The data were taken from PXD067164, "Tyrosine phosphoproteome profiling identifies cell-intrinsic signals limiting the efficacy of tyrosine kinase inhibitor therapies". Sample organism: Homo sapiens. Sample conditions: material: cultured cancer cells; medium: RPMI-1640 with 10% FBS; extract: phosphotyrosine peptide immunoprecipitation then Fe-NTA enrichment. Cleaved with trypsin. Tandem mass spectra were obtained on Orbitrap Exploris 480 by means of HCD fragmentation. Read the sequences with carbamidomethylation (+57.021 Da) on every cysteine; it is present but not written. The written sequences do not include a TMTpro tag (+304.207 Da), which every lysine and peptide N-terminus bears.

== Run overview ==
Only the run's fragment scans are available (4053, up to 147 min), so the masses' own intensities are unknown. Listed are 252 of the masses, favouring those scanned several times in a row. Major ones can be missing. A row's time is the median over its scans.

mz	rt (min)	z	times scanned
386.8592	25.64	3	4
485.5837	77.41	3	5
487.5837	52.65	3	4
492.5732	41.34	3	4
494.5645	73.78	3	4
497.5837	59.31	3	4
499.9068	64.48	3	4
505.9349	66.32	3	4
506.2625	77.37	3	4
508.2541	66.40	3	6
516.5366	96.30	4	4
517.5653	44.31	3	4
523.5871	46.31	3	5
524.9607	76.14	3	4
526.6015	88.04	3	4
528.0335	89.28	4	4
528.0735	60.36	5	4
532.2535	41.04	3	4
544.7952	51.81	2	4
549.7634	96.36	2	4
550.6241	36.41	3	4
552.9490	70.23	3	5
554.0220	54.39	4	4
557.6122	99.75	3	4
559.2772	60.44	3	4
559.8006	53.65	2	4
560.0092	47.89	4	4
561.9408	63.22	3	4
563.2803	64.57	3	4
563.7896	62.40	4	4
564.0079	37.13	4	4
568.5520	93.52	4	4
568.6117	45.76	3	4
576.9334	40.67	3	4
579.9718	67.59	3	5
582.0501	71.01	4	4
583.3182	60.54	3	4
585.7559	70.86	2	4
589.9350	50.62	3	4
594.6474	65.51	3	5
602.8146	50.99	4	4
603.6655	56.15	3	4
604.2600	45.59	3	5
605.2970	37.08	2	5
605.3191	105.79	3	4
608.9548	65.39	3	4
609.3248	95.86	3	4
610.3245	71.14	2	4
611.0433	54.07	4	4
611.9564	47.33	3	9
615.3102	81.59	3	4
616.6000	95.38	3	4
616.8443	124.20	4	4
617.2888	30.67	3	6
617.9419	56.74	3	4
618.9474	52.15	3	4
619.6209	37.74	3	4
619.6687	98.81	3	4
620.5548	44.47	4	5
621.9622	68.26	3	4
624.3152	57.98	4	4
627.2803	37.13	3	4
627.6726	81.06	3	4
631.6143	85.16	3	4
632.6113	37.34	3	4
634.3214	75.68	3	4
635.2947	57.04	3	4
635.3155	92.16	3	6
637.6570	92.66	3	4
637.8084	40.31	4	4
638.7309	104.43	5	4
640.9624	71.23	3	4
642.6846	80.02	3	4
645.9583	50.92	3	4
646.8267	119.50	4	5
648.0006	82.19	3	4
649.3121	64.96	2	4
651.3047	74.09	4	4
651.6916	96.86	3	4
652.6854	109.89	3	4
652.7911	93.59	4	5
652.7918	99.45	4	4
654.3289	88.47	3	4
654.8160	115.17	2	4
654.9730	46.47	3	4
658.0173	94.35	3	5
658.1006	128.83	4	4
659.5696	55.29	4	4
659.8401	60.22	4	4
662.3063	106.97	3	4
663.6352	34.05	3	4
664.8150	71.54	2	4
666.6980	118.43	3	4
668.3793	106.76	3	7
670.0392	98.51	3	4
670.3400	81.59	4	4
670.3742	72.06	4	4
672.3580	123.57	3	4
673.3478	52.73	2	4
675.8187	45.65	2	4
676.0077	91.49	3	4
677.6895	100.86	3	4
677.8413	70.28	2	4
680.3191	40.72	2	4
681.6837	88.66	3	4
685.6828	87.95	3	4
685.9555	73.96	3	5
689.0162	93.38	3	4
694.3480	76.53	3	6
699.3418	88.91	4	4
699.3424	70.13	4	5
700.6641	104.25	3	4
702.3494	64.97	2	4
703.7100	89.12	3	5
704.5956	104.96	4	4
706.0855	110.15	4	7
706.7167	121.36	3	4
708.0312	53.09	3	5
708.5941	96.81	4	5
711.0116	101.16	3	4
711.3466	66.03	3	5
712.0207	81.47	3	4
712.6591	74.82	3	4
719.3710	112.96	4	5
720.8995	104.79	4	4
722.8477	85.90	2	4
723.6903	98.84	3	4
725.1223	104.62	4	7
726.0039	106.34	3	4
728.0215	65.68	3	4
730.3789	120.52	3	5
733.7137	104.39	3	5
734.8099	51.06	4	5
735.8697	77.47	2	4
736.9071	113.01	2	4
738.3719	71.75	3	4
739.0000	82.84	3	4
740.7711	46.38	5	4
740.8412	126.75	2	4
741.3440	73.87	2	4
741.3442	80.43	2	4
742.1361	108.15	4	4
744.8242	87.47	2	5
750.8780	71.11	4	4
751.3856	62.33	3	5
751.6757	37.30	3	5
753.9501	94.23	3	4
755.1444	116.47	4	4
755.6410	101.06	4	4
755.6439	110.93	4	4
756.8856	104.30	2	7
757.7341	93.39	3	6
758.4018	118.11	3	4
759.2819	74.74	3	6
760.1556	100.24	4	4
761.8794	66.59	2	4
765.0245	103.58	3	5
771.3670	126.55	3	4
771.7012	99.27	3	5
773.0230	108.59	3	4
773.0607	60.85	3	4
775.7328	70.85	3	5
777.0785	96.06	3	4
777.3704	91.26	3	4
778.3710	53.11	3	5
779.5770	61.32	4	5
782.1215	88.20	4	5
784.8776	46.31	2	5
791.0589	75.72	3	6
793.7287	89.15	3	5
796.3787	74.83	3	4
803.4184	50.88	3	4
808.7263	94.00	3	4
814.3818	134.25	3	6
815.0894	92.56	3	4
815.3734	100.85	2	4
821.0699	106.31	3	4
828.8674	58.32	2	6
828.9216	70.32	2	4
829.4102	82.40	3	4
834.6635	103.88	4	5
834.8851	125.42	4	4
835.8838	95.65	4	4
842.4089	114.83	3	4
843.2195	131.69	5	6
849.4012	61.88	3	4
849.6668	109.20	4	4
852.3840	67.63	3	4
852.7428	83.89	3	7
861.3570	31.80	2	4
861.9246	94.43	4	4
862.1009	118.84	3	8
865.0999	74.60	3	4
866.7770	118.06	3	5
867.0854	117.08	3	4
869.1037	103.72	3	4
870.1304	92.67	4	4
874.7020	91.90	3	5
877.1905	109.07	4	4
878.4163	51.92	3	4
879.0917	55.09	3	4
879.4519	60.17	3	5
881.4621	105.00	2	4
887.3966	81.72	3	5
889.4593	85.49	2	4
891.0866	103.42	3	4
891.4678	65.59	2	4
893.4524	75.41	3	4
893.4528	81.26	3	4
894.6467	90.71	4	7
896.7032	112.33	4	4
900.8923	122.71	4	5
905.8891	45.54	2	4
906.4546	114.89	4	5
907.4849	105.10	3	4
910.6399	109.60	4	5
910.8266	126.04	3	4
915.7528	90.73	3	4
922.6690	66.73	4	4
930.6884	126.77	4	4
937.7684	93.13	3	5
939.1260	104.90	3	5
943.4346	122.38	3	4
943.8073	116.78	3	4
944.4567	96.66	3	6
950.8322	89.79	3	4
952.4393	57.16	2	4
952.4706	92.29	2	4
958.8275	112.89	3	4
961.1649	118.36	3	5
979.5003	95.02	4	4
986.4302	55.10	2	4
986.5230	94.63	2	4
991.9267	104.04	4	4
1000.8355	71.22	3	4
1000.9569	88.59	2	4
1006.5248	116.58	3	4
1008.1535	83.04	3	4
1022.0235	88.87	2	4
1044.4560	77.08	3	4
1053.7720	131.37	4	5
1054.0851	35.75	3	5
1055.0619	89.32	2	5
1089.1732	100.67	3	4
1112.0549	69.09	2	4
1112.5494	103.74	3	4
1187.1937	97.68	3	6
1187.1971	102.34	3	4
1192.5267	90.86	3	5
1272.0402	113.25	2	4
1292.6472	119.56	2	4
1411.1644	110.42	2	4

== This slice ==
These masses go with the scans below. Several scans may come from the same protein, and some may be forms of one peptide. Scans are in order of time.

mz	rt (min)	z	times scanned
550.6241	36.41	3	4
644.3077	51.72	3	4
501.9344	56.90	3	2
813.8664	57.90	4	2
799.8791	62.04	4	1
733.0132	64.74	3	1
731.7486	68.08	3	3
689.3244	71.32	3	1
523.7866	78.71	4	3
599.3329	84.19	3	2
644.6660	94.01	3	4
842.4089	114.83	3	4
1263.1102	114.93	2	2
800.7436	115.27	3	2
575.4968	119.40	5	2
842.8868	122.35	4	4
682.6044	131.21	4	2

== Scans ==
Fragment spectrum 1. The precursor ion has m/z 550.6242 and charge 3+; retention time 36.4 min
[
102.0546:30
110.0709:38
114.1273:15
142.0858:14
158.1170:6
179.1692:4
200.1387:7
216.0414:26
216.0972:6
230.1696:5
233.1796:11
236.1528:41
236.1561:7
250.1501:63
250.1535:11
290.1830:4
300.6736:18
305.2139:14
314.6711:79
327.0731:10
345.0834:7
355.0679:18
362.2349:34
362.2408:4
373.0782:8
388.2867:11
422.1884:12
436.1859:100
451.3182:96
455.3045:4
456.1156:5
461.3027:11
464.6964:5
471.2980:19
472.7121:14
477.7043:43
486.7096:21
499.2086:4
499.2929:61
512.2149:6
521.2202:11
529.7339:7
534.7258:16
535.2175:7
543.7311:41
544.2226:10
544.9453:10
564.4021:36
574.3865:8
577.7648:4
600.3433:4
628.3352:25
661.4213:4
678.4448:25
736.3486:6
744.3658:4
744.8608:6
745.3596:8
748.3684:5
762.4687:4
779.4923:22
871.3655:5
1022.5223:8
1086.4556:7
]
Shortlist:
#1 GHEY(ph)TNIK [99%]
Fragment annotation:
102.0546,immonium E
110.0709,immonium H
216.0414,immonium Y(ph)
216.0972,TN internal
250.1501,b2++
305.2139,tag ion
314.6711,b3++
327.0731,Y(ph)T-H2O internal
345.0834,Y(ph)T internal
355.0679,EY(ph)-H2O internal
362.2349,b1
373.0782,EY(ph) internal
436.1859,b4++
451.3182,y1
471.2980,a2
477.7043,b5-H2O++
486.7096,b5++
499.2929,b2
534.7258,b6-H2O++
535.2175,b6-NH3++
543.7311,b6++
544.9453,precursor-NH3+++
564.4021,y2
600.3433,a3
628.3352,b3
661.4213,y3-NH3
678.4448,y3
762.4687,y4-NH3
779.4923,y4
871.3655,b4
1022.5223,y5
1086.4556,b6

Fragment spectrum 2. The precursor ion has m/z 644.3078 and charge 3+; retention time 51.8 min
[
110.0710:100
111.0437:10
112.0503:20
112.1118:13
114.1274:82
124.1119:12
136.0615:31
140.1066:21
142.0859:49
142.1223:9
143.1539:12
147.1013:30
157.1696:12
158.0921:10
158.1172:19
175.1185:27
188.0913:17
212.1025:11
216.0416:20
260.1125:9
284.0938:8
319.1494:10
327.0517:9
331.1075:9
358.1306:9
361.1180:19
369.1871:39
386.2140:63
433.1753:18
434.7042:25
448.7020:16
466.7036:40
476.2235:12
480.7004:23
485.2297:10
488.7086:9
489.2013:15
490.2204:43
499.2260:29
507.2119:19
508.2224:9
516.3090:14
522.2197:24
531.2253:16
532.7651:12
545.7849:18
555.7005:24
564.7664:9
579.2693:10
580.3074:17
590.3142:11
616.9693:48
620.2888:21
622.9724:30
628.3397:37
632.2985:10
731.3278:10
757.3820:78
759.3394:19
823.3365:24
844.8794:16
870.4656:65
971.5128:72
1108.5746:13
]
Shortlist:
#1 M(ox)GAY(ph)HTIELEPNR [99%]
Fragment annotation:
110.0710,immonium H
158.0921,y1-NH3
175.1185,y1
212.1025,PN internal
216.0416,immonium Y(ph)
369.1871,y3-NH3
386.2140,y3
480.7004,b5++
516.3090,b3-CH4SO
522.2197,b6-H2O++
531.2253,b6++
545.7849,y9-H2O++
580.3074,b3
622.9724,precursor-CH4SO+++
628.3397,y5
731.3278,y12-H2O++
757.3820,y6
759.3394,b4-CH4SO
823.3365,b4
870.4656,y7
971.5128,y8
1108.5746,y9

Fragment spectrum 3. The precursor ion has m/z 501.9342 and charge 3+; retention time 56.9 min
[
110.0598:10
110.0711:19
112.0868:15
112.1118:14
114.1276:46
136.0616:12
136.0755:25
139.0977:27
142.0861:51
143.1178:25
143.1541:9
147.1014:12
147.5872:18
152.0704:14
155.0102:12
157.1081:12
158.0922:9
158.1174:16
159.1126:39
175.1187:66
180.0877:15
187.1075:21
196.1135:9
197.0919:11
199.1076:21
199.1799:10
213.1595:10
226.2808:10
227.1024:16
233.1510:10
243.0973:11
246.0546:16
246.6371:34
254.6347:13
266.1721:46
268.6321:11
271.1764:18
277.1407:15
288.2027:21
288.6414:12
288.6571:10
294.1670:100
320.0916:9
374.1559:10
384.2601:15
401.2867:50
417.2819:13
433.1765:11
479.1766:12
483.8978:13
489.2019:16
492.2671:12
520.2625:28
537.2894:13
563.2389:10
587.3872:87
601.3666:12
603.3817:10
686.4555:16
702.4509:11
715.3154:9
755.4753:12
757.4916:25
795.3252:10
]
Shortlist: no reliable match

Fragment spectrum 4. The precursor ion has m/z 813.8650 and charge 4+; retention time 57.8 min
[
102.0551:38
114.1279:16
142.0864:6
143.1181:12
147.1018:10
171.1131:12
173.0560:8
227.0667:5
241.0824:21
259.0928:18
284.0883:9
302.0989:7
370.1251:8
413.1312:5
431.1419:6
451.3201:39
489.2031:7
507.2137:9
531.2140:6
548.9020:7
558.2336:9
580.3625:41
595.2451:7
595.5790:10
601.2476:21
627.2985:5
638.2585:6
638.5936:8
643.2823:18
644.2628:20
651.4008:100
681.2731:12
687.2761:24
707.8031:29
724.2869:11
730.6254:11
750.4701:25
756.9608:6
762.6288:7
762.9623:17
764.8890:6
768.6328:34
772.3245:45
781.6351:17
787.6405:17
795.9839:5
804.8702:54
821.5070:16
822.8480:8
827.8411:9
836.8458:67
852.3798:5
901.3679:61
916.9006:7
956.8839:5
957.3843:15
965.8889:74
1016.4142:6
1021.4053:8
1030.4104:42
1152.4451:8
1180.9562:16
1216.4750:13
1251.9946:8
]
Shortlist:
#1 GREEHY(ph)EEEEEEEEDGAAVAEK [99%]
Fragment annotation:
102.0551,immonium E
143.1181,AV-CO internal
171.1131,AV internal
173.0560,DG internal
241.0824,EE-H2O internal
259.0928,EE internal
284.0883,EDG-H2O internal
302.0989,EDG internal
431.1419,EEDG internal
451.3201,y1
558.2336,b10+++
580.3625,y2
601.2476,b11+++
643.2823,b7++
644.2628,b12+++
651.4008,y3
687.2761,b13+++
707.8031,b8++
750.4701,y4
768.6328,b15+++
772.3245,b9++
787.6405,b16+++
821.5070,y5
827.8411,b10-H2O++
836.8458,b10++
901.3679,b11++
956.8839,b12-H2O++
957.3843,b12-NH3++
965.8889,b12++
1021.4053,b13-H2O++
1030.4104,b13++
1152.4451,b15++
1180.9562,b16++
1216.4750,b17++
1251.9946,b18++

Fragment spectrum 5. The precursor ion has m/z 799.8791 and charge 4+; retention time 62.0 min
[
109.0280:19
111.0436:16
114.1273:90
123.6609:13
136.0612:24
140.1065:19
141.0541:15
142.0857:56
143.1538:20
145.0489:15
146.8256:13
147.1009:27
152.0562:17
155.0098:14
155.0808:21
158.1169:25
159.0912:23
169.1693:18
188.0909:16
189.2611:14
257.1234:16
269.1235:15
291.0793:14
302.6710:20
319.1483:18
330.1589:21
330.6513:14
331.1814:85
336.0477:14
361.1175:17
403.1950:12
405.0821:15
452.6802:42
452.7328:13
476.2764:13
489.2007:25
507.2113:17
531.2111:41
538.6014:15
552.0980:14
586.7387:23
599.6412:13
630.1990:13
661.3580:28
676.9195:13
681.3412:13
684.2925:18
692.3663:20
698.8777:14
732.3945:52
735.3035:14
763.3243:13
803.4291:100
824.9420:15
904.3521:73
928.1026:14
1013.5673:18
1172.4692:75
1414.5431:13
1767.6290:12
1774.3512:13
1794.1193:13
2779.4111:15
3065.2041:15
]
Shortlist:
#1 GNQGAAPIQNQQAWQQPGNPY(ph)SSSQR [90%]
Fragment annotation:
159.0912,immonium W
257.1234,QGA internal
269.1235,PGN internal
452.6802,y7++
476.2764,b2
586.7387,y10++
661.3580,b4
732.3945,b5
803.4291,b6
904.3521,y7
1013.5673,b8
1172.4692,y10

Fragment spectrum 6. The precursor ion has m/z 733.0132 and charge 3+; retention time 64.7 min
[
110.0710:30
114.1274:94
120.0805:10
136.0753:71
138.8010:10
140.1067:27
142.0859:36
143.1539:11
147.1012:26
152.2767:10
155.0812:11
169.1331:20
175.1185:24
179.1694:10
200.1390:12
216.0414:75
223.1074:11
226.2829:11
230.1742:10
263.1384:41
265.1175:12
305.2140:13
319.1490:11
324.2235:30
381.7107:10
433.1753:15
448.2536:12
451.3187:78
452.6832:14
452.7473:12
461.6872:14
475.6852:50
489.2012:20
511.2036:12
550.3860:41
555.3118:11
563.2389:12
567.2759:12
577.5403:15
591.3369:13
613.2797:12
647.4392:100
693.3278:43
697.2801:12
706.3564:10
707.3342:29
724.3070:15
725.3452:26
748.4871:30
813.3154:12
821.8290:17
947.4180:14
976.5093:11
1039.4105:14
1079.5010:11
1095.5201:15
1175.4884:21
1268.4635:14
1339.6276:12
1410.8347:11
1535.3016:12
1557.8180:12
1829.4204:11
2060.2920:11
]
Shortlist:
#1 M(ox)DGTY(ph)ACSYTPVK [98%]
Fragment annotation:
136.0753,immonium Y
216.0414,immonium Y(ph)
305.2140,tag ion
324.2235,y3++
451.3187,y1
550.3860,y2
567.2759,b2
647.4392,y3
707.3342,b4-H2O
725.3452,b4
748.4871,y4
1039.4105,b6
1268.4635,b8-H2O

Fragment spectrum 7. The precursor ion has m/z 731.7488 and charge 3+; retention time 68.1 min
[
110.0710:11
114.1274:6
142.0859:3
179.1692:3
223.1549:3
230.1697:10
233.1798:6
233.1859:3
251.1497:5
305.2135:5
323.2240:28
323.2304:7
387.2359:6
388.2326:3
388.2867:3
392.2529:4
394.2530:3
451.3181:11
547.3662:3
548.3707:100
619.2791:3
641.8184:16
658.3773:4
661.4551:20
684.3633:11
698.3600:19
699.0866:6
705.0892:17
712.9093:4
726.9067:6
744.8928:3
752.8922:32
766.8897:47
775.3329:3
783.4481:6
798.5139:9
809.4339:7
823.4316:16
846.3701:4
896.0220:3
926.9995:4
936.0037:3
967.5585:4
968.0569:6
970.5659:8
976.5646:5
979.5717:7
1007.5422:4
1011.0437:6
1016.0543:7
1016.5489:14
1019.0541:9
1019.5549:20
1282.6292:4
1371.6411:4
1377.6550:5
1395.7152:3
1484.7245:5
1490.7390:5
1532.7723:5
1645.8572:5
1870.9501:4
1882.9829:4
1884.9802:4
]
Shortlist:
#1 M(ox)AAKS(ph)QPNIPK [90%]
Fragment annotation:
305.2135,tag ion
451.3181,y1
548.3707,y2
661.4551,y3
699.0866,precursor-H3PO4+++
766.8897,b8++
823.4316,b9++
1532.7723,b8
1645.8572,b9

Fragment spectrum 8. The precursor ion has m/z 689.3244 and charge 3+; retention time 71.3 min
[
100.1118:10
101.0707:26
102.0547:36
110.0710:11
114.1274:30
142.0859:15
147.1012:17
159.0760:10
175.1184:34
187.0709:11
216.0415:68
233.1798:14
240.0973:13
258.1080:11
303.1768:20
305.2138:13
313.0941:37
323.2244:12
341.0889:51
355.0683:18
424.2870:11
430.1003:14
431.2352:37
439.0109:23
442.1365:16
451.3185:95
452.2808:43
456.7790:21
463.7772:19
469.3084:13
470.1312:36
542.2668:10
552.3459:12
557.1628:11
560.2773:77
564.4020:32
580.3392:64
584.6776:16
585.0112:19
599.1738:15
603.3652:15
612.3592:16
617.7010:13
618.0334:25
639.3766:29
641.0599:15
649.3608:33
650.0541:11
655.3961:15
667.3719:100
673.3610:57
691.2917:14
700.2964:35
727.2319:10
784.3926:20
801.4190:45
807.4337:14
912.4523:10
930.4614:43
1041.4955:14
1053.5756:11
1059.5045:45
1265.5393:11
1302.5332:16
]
Shortlist:
#1 FQSPY(ph)EEQLEQQR [99%]
Fragment annotation:
101.0707,immonium Q
102.0547,immonium E
175.1184,y1
216.0415,immonium Y(ph)
240.0973,EQ-H2O internal
258.1080,EQ internal
303.1768,y2
305.2138,tag ion
313.0941,PY(ph)-CO internal
341.0889,PY(ph) internal
424.2870,a1
431.2352,y3
452.2808,b1
470.1312,PY(ph)E internal
542.2668,y4-H2O
552.3459,a2
557.1628,SPY(ph)E internal
560.2773,y4
580.3392,b2
599.1738,PY(ph)EE internal
639.3766,a3
649.3608,b3-H2O
667.3719,b3
673.3610,y5
691.2917,y10-H2O++
700.2964,y10++
727.2319,PY(ph)EEQ internal
784.3926,y6-NH3
801.4190,y6
912.4523,y7-H2O
930.4614,y7
1041.4955,y8-H2O
1059.5045,y8
1265.5393,b7
1302.5332,y9

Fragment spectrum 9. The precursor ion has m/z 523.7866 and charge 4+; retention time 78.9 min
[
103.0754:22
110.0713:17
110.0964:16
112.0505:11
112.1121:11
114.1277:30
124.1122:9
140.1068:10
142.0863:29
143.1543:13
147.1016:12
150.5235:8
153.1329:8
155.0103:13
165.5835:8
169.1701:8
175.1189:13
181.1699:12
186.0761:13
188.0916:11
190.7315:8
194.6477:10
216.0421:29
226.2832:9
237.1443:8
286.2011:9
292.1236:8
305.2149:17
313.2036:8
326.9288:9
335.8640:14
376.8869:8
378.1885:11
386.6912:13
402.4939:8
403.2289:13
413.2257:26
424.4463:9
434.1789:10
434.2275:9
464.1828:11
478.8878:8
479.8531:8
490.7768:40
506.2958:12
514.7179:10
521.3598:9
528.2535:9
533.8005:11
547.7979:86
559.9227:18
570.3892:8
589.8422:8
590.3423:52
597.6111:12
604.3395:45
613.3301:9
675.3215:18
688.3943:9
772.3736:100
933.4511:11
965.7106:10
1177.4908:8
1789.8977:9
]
Shortlist:
#1 Y(ph)KNILPFDHTR [99%]
Fragment annotation:
110.0713,immonium H
175.1189,y1
216.0421,immonium Y(ph)
305.2149,tag ion
386.6912,y6++
413.2257,y3
434.2275,y7-H2O++
490.7768,b2++
528.2535,y4
547.7979,b3++
604.3395,b4++
675.3215,y5
772.3736,y6

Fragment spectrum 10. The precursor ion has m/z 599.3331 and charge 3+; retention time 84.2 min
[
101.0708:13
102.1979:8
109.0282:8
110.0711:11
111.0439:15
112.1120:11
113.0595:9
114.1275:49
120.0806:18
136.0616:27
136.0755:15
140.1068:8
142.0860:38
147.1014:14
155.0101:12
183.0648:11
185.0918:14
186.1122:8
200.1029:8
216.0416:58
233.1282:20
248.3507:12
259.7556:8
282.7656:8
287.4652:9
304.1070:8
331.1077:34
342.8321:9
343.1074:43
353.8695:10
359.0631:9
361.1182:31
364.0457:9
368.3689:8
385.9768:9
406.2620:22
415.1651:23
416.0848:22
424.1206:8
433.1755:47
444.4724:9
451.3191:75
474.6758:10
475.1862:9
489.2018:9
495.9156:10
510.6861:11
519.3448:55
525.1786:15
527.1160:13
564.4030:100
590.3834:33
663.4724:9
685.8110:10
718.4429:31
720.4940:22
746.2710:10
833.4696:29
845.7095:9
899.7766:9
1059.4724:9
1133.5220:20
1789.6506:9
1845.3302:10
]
Shortlist:
#1 TIAQDY(ph)GVLK [99%]
Fragment annotation:
101.0708,immonium Q
136.0755,immonium Y
216.0416,immonium Y(ph)
406.2620,b1
416.0848,DY(ph)G internal
451.3191,y1
519.3448,b2
564.4030,y2
590.3834,b3
663.4724,y3
718.4429,b4
720.4940,y4
833.4696,b5
1059.4724,b6-NH3
1133.5220,b7

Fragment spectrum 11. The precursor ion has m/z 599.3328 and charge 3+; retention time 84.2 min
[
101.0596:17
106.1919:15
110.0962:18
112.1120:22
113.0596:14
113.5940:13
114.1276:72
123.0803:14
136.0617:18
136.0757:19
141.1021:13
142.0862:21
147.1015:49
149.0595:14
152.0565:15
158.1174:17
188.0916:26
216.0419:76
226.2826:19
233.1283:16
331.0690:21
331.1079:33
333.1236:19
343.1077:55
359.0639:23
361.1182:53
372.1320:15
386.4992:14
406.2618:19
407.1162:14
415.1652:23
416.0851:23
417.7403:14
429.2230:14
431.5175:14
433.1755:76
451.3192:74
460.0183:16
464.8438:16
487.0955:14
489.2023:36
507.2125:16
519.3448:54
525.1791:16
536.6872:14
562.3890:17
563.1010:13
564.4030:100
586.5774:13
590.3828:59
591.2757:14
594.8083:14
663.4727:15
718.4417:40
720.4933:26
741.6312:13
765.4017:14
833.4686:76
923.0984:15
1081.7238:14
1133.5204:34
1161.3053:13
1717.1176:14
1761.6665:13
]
The same precursor as scan 10 and at about the same time. Shared peaks include scan 10's b3, b4, b5, b7, y1, y2, y3 and y4.
Shortlist:
#1 TIAQDY(ph)GVLK [99%]
Fragment annotation:
136.0757,immonium Y
216.0419,immonium Y(ph)
406.2618,b1
416.0851,DY(ph)G internal
451.3192,y1
519.3448,b2
562.3890,a3
564.4030,y2
590.3828,b3
594.8083,y7-H2O++
663.4727,y3
718.4417,b4
720.4933,y4
833.4686,b5
1133.5204,b7

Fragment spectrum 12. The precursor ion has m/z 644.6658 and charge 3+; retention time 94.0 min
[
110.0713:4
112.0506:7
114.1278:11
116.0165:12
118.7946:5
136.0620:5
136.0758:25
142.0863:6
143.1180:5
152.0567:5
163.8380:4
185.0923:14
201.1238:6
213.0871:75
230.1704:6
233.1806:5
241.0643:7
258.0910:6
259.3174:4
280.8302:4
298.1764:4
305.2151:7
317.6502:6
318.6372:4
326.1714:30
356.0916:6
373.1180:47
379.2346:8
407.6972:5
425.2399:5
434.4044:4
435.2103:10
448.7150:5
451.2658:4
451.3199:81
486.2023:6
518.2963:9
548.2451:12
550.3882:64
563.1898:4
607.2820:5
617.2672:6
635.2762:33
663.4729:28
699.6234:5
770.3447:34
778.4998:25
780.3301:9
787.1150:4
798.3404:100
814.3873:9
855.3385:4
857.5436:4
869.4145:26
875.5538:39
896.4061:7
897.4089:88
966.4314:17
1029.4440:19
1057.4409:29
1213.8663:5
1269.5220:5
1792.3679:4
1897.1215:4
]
Shortlist:
#1 Y(ph)SYVCPDLVK [99%]
Fragment annotation:
136.0758,immonium Y
185.0923,PD-CO internal
213.0871,PD internal
258.0910,CP internal
305.2151,tag ion
326.1714,PDL internal
373.1180,CPD internal
425.2399,PDLV internal
451.3199,y1
486.2023,CPDL internal
518.2963,y6++
548.2451,b1
550.3882,y2
607.2820,a2
617.2672,b2-H2O
635.2762,b2
663.4729,y3
770.3447,a3
778.4998,y4
780.3301,b3-H2O
798.3404,b3
857.5436,y5-H2O
869.4145,a4
875.5538,y5
897.4089,b4
1029.4440,a5
1057.4409,b5
1269.5220,b7

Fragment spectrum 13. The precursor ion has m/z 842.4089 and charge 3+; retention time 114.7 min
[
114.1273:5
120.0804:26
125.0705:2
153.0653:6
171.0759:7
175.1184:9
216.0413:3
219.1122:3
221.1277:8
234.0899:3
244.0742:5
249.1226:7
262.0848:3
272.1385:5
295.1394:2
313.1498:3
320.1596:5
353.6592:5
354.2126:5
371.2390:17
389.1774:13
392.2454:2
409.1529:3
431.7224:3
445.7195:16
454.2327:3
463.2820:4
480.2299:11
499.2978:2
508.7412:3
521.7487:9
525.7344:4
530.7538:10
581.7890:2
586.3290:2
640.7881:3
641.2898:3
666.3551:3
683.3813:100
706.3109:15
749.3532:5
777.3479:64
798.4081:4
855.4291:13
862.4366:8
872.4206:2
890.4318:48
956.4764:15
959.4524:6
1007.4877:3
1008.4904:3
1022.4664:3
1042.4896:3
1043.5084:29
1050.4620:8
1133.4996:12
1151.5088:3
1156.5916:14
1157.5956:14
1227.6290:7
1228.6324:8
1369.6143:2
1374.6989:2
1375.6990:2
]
Shortlist:
#1 SAY(ph)ALCTFALSTGDPSQPVR [99%]
Fragment annotation:
120.0804,immonium F
175.1184,y1
216.0413,immonium Y(ph)
219.1122,FA internal
221.1277,TF-CO internal
234.0899,CT-CO internal
244.0742,CT-H2O internal
249.1226,TF internal
262.0848,CT internal
295.1394,PSQ-H2O internal
313.1498,PSQ internal
320.1596,TFA internal
354.2126,y3-NH3
371.2390,y3
392.2454,b1
409.1529,CTF internal
463.2820,b2
499.2978,y4
586.3290,y5
666.3551,y6-NH3
683.3813,y6
706.3109,b3
749.3532,a4
777.3479,b4
798.4081,y7
855.4291,y8
862.4366,a5
872.4206,b5-H2O
890.4318,b5
956.4764,y9
1022.4664,a6
1043.5084,y10
1050.4620,b6
1133.4996,b7-H2O
1151.5088,b7
1156.5916,y11
1157.5956,y11 isotope
1227.6290,y12
1228.6324,y12 isotope
1369.6143,b9
1374.6989,y13
1375.6990,y13 isotope

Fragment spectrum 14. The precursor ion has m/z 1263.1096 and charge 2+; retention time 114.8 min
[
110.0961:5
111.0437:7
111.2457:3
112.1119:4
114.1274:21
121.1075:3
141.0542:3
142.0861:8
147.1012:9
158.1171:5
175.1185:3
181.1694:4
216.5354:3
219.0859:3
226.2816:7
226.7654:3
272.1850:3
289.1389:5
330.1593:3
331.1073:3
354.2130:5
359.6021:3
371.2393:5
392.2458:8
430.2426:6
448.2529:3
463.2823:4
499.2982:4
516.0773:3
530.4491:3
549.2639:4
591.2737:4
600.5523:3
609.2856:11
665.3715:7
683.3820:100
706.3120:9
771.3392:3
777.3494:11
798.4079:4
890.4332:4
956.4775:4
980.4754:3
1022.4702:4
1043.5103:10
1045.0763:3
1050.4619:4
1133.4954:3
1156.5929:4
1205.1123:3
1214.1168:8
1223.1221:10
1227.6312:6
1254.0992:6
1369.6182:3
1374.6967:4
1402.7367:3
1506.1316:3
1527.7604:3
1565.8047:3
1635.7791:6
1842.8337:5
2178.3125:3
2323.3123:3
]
The same neutral mass as scan 13, at another charge and at about the same time. The peaks in common include scan 13's y4, y6, y7, y9, y10, y11, y12 and y13.
Shortlist:
#1 SAY(ph)ALCTFALSTGDPSQPVR [99%]
Fragment annotation:
175.1185,y1
354.2130,y3-NH3
371.2393,y3
392.2458,b1
463.2823,b2
499.2982,y4
665.3715,y6-H2O
683.3820,y6
706.3120,b3
777.3494,b4
798.4079,y7
890.4332,b5
956.4775,y9
1022.4702,a6
1043.5103,y10
1050.4619,b6
1133.4954,b7-H2O
1156.5929,y11
1214.1168,precursor-H3PO4++
1227.6312,y12
1254.0992,precursor-H2O++
1369.6182,b9
1374.6967,y13
1635.7791,y15
1842.8337,b14

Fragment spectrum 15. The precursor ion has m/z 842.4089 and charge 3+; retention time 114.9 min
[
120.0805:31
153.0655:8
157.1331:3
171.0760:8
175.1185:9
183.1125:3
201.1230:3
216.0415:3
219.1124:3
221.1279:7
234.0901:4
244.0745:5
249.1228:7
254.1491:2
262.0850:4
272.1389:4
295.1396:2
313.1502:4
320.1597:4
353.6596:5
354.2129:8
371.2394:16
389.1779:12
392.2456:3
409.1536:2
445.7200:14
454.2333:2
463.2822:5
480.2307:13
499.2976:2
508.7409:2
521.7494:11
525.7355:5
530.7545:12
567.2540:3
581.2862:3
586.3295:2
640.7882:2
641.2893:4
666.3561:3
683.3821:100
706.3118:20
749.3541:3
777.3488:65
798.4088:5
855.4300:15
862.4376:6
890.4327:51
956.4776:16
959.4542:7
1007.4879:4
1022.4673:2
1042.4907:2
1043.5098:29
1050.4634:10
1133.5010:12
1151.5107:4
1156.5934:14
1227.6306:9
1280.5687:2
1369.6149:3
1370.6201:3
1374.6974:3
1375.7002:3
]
The same precursor as scan 13 and at about the same time. The peaks in common include that scan's y6, y7, y8, y9, y10, y11, y12 and y13.
Shortlist:
#1 SAY(ph)ALCTFALSTGDPSQPVR [99%]
Fragment annotation:
120.0805,immonium F
175.1185,y1
183.1125,LS-H2O internal
201.1230,LS internal
216.0415,immonium Y(ph)
219.1124,FA internal
221.1279,TF-CO internal
234.0901,CT-CO internal
244.0745,CT-H2O internal
249.1228,TF internal
262.0850,CT internal
295.1396,PSQ-H2O internal
313.1502,PSQ internal
320.1597,TFA internal
354.2129,y3-NH3
371.2394,y3
392.2456,b1
409.1536,CTF internal
463.2822,b2
499.2976,y4
586.3295,y5
666.3561,y6-NH3
683.3821,y6
706.3118,b3
749.3541,a4
777.3488,b4
798.4088,y7
855.4300,y8
862.4376,a5
890.4327,b5
956.4776,y9
1022.4673,a6
1043.5098,y10
1050.4634,b6
1133.5010,b7-H2O
1151.5107,b7
1156.5934,y11
1227.6306,y12
1280.5687,b8-H2O
1369.6149,b9
1370.6201,b9 isotope
1374.6974,y13
1375.7002,y13 isotope

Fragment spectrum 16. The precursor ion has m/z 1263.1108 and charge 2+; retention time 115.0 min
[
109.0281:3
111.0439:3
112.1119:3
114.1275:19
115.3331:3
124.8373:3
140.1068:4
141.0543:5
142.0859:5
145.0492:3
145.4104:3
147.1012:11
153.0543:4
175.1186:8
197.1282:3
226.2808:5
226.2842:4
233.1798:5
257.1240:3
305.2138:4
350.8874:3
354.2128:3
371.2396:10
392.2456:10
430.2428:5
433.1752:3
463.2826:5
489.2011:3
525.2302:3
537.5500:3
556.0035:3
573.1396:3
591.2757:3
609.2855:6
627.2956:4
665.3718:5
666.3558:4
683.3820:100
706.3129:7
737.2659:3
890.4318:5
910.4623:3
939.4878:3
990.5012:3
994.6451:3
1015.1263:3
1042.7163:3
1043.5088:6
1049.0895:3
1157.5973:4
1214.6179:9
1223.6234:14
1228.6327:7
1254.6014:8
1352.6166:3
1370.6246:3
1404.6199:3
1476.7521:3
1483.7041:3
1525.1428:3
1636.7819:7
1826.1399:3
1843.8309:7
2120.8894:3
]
The same neutral mass as scan 13, in a different charge state and at about the same time. Recurring here: that scan's b1, b2, b3, b5, y1, y3, y6 and y10.
Shortlist:
#1 SAY(ph)ALCTFALSTGDPSQPVR [90%]
Fragment annotation:
175.1186,y1
197.1282,PV internal
305.2138,tag ion
354.2128,y3-NH3
371.2396,y3
392.2456,b1
463.2826,b2
665.3718,y6-H2O
666.3558,y6-NH3
683.3820,y6
706.3129,b3
890.4318,b5
1043.5088,y10
1254.6014,precursor-NH3++

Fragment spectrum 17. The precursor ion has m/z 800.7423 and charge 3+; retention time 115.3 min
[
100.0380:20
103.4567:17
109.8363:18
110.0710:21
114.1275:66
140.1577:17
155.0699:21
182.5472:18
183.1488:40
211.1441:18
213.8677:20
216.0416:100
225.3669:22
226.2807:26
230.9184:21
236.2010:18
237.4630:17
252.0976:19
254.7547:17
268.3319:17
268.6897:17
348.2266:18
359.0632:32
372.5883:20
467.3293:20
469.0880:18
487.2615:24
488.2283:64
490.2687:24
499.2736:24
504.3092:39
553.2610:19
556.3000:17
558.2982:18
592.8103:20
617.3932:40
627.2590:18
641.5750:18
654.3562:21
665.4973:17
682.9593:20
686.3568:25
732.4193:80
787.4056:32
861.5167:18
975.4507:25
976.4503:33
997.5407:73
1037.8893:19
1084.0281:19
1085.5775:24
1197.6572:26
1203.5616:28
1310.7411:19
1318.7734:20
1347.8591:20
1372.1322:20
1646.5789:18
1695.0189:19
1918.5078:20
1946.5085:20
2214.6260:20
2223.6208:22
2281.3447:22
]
Shortlist:
#1 QALDY(ph)VELSPLTQASPQR [99%]
Fragment annotation:
216.0416,immonium Y(ph)
487.2615,y4
490.2687,y9-H2O++
499.2736,y9++
504.3092,b2
558.2982,y5
617.3932,b3
686.3568,y6
732.4193,b4
787.4056,y7
975.4507,b5
997.5407,y9
1197.6572,y11
1203.5616,b7

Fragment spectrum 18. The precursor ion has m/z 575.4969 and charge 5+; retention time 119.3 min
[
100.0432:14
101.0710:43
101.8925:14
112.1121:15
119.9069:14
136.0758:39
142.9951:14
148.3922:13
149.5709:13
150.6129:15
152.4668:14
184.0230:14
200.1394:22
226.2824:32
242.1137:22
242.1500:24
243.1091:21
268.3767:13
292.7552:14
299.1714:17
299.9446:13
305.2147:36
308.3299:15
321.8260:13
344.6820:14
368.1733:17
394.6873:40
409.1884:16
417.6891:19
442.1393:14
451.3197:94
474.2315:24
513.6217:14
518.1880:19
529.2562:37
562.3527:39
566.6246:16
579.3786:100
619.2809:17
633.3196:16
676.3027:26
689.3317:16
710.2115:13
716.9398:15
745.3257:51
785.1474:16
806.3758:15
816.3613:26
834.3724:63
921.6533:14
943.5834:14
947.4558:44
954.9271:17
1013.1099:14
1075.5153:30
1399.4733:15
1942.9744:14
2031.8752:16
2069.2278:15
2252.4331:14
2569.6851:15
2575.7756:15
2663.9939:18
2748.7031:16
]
Shortlist:
#1 Y(ph)AGSALQYEDVSTAVQNLQK [90%]
Fragment annotation:
101.0710,immonium Q
136.0758,immonium Y
299.1714,AVQ internal
305.2147,tag ion
451.3197,y1
562.3527,y2-NH3
579.3786,y2
619.2809,b2
676.3027,b3
745.3257,b4-H2O
806.3758,a5
816.3613,b5-H2O
834.3724,b5
947.4558,b6
1075.5153,b7

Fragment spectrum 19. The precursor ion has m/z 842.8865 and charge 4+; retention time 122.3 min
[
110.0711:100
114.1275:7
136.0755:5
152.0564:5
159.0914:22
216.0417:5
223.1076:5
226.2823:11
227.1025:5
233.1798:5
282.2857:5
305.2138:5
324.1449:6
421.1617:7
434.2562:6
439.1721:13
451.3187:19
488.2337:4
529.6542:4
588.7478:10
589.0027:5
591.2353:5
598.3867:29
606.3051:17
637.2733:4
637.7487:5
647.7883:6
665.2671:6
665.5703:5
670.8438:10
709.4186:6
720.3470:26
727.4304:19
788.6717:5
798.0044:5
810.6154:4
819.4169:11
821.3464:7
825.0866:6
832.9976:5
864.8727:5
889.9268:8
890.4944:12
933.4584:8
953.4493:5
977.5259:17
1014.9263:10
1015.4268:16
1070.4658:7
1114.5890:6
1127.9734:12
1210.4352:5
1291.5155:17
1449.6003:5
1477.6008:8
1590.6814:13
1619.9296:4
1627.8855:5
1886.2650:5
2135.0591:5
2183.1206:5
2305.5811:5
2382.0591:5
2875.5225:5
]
Shortlist:
#1 EGDNVNY(ph)DWIHWDPEHSYEFK [99%]
Fragment annotation:
110.0711,immonium H
136.0755,immonium Y
159.0914,immonium W
216.0417,immonium Y(ph)
227.1025,PE internal
305.2138,tag ion
324.1449,HW internal
434.2562,b1
439.1721,HWD internal
451.3187,y1
598.3867,y2
606.3051,b3
670.8438,y8++
709.4186,y3-H2O
720.3470,b4
727.4304,y3
798.0044,b16+++
819.4169,b5
889.9268,y11++
890.4944,y4
933.4584,b6
977.5259,y5
1014.9263,b13++
1015.4268,b13++ isotope
1114.5890,y6
1127.9734,b15++
1291.5155,b8
1449.6003,a9
1477.6008,b9
1590.6814,b10

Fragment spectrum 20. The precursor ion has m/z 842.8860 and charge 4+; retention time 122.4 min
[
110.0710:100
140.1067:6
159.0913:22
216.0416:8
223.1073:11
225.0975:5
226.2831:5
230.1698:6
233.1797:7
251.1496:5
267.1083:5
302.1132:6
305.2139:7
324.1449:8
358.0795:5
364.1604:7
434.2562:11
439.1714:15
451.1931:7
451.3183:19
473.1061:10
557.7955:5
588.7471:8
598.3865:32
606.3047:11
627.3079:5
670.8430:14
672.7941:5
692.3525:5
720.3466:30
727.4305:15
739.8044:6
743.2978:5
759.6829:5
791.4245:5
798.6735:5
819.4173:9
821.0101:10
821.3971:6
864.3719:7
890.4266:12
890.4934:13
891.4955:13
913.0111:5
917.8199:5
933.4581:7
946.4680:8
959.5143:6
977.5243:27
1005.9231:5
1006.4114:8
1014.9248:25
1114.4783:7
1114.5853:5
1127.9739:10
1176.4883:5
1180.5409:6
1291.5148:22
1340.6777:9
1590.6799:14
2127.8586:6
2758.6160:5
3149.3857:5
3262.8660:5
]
Same precursor as scan 19 and at about the same time. Shared peaks include scan 19's b15++, y1, y2, y3, y4, y5, y6 and y8++.
Shortlist:
#1 EGDNVNY(ph)DWIHWDPEHSYEFK [99%]
Fragment annotation:
110.0710,immonium H
159.0913,immonium W
216.0416,immonium Y(ph)
225.0975,HS internal
251.1496,IH internal
267.1083,EH internal
302.1132,DW internal
305.2139,tag ion
324.1449,HW internal
358.0795,NY(ph) internal
364.1604,PEH internal
434.2562,b1
439.1714,HWD internal
451.1931,PEHS internal
451.3183,y1
473.1061,NY(ph)D internal
557.7955,y6++
598.3865,y2
606.3047,b3
670.8430,y8++
692.3525,a4
720.3466,b4
727.4305,y3
743.2978,PEHSYE internal
791.4245,a5
819.4173,b5
821.3971,y10++
864.3719,b11++
890.4934,y4
891.4955,y4 isotope
933.4581,b6
946.4680,y12++
959.5143,y5-H2O
977.5243,y5
1005.9231,b13-H2O++
1006.4114,b13-NH3++
1014.9248,b13++
1114.5853,y6
1127.9739,b15++
1176.4883,b7
1291.5148,b8
1340.6777,y8
1590.6799,b10

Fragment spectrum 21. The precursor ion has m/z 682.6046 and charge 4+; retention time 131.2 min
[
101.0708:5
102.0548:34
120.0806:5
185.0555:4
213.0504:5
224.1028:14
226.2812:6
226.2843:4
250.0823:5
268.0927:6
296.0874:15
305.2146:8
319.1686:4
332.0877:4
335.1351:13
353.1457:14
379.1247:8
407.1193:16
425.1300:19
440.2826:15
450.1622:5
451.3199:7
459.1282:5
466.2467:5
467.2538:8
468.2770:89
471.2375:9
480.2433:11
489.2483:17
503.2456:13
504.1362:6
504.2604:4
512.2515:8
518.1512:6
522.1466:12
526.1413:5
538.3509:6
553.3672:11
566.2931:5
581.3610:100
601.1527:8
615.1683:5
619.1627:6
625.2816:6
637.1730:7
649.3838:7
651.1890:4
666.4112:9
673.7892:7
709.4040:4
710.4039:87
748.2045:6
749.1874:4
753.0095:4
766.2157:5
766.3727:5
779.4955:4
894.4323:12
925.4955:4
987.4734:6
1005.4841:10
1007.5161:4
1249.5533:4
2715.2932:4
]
Shortlist:
#1 NM(ox)AEQIIQEIY(ph)SQIQSK [85%]
Fragment annotation:
101.0708,immonium Q
102.0548,immonium E
305.2146,tag ion
451.3199,y1
538.3509,y2
566.2931,b2
649.3838,y3-NH3
666.4112,y3
766.3727,b4
779.4955,y4
894.4323,b5
1007.5161,b6

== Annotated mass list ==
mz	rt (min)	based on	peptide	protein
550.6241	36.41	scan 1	GHEY(ph)TNIK	PTPN11
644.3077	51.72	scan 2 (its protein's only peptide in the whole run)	M(ox)GAY(ph)HTIELEPNR	PELO (rests on one peptide)
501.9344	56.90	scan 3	unknown	-
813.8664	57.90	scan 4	GREEHY(ph)EEEEEEEEDGAAVAEK	GOLIM4
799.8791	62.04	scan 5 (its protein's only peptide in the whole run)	GNQGAAPIQNQQAWQQPGNPY(ph)SSSQR	CYSRT1 (rests on one peptide)
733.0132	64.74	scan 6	M(ox)DGTY(ph)ACSYTPVK	FLNB
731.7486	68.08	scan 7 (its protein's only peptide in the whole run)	M(ox)AAKS(ph)QPNIPK	DHCR7 (rests on one peptide)
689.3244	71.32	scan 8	FQSPY(ph)EEQLEQQR	GOLIM4
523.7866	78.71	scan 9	Y(ph)KNILPFDHTR	PTPN11
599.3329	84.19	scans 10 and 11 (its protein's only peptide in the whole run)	TIAQDY(ph)GVLK	PRDX1 (rests on one peptide)
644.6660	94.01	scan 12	Y(ph)SYVCPDLVK	ACTR3
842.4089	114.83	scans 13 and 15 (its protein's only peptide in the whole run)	SAY(ph)ALCTFALSTGDPSQPVR	ITPA (rests on one peptide)
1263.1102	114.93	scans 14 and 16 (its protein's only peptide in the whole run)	SAY(ph)ALCTFALSTGDPSQPVR	ITPA (rests on one peptide)
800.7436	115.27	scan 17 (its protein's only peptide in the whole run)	QALDY(ph)VELSPLTQASPQR	TRIOBP (rests on one peptide)
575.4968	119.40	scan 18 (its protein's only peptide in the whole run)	Y(ph)AGSALQYEDVSTAVQNLQK	VTA1 (rests on one peptide)
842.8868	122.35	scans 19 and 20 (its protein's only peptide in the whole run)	EGDNVNY(ph)DWIHWDPEHSYEFK	GBE1 (rests on one peptide)
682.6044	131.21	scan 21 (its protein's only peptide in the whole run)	NM(ox)AEQIIQEIY(ph)SQIQSK	TKT (rests on one peptide)

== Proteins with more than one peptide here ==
- Scans 1 and 9: 2 peptides of Tyrosine-protein phosphatase non-receptor type 11 (PTPN11, Q06124). These scans cover residues 279-289 and 539-546 of its 593 residues.
- Scans 4 and 8: 2 peptides of Golgi integral membrane protein 4 (GOLIM4, O00461). These scans cover residues 403-415 and 668-689 of its 696 residues.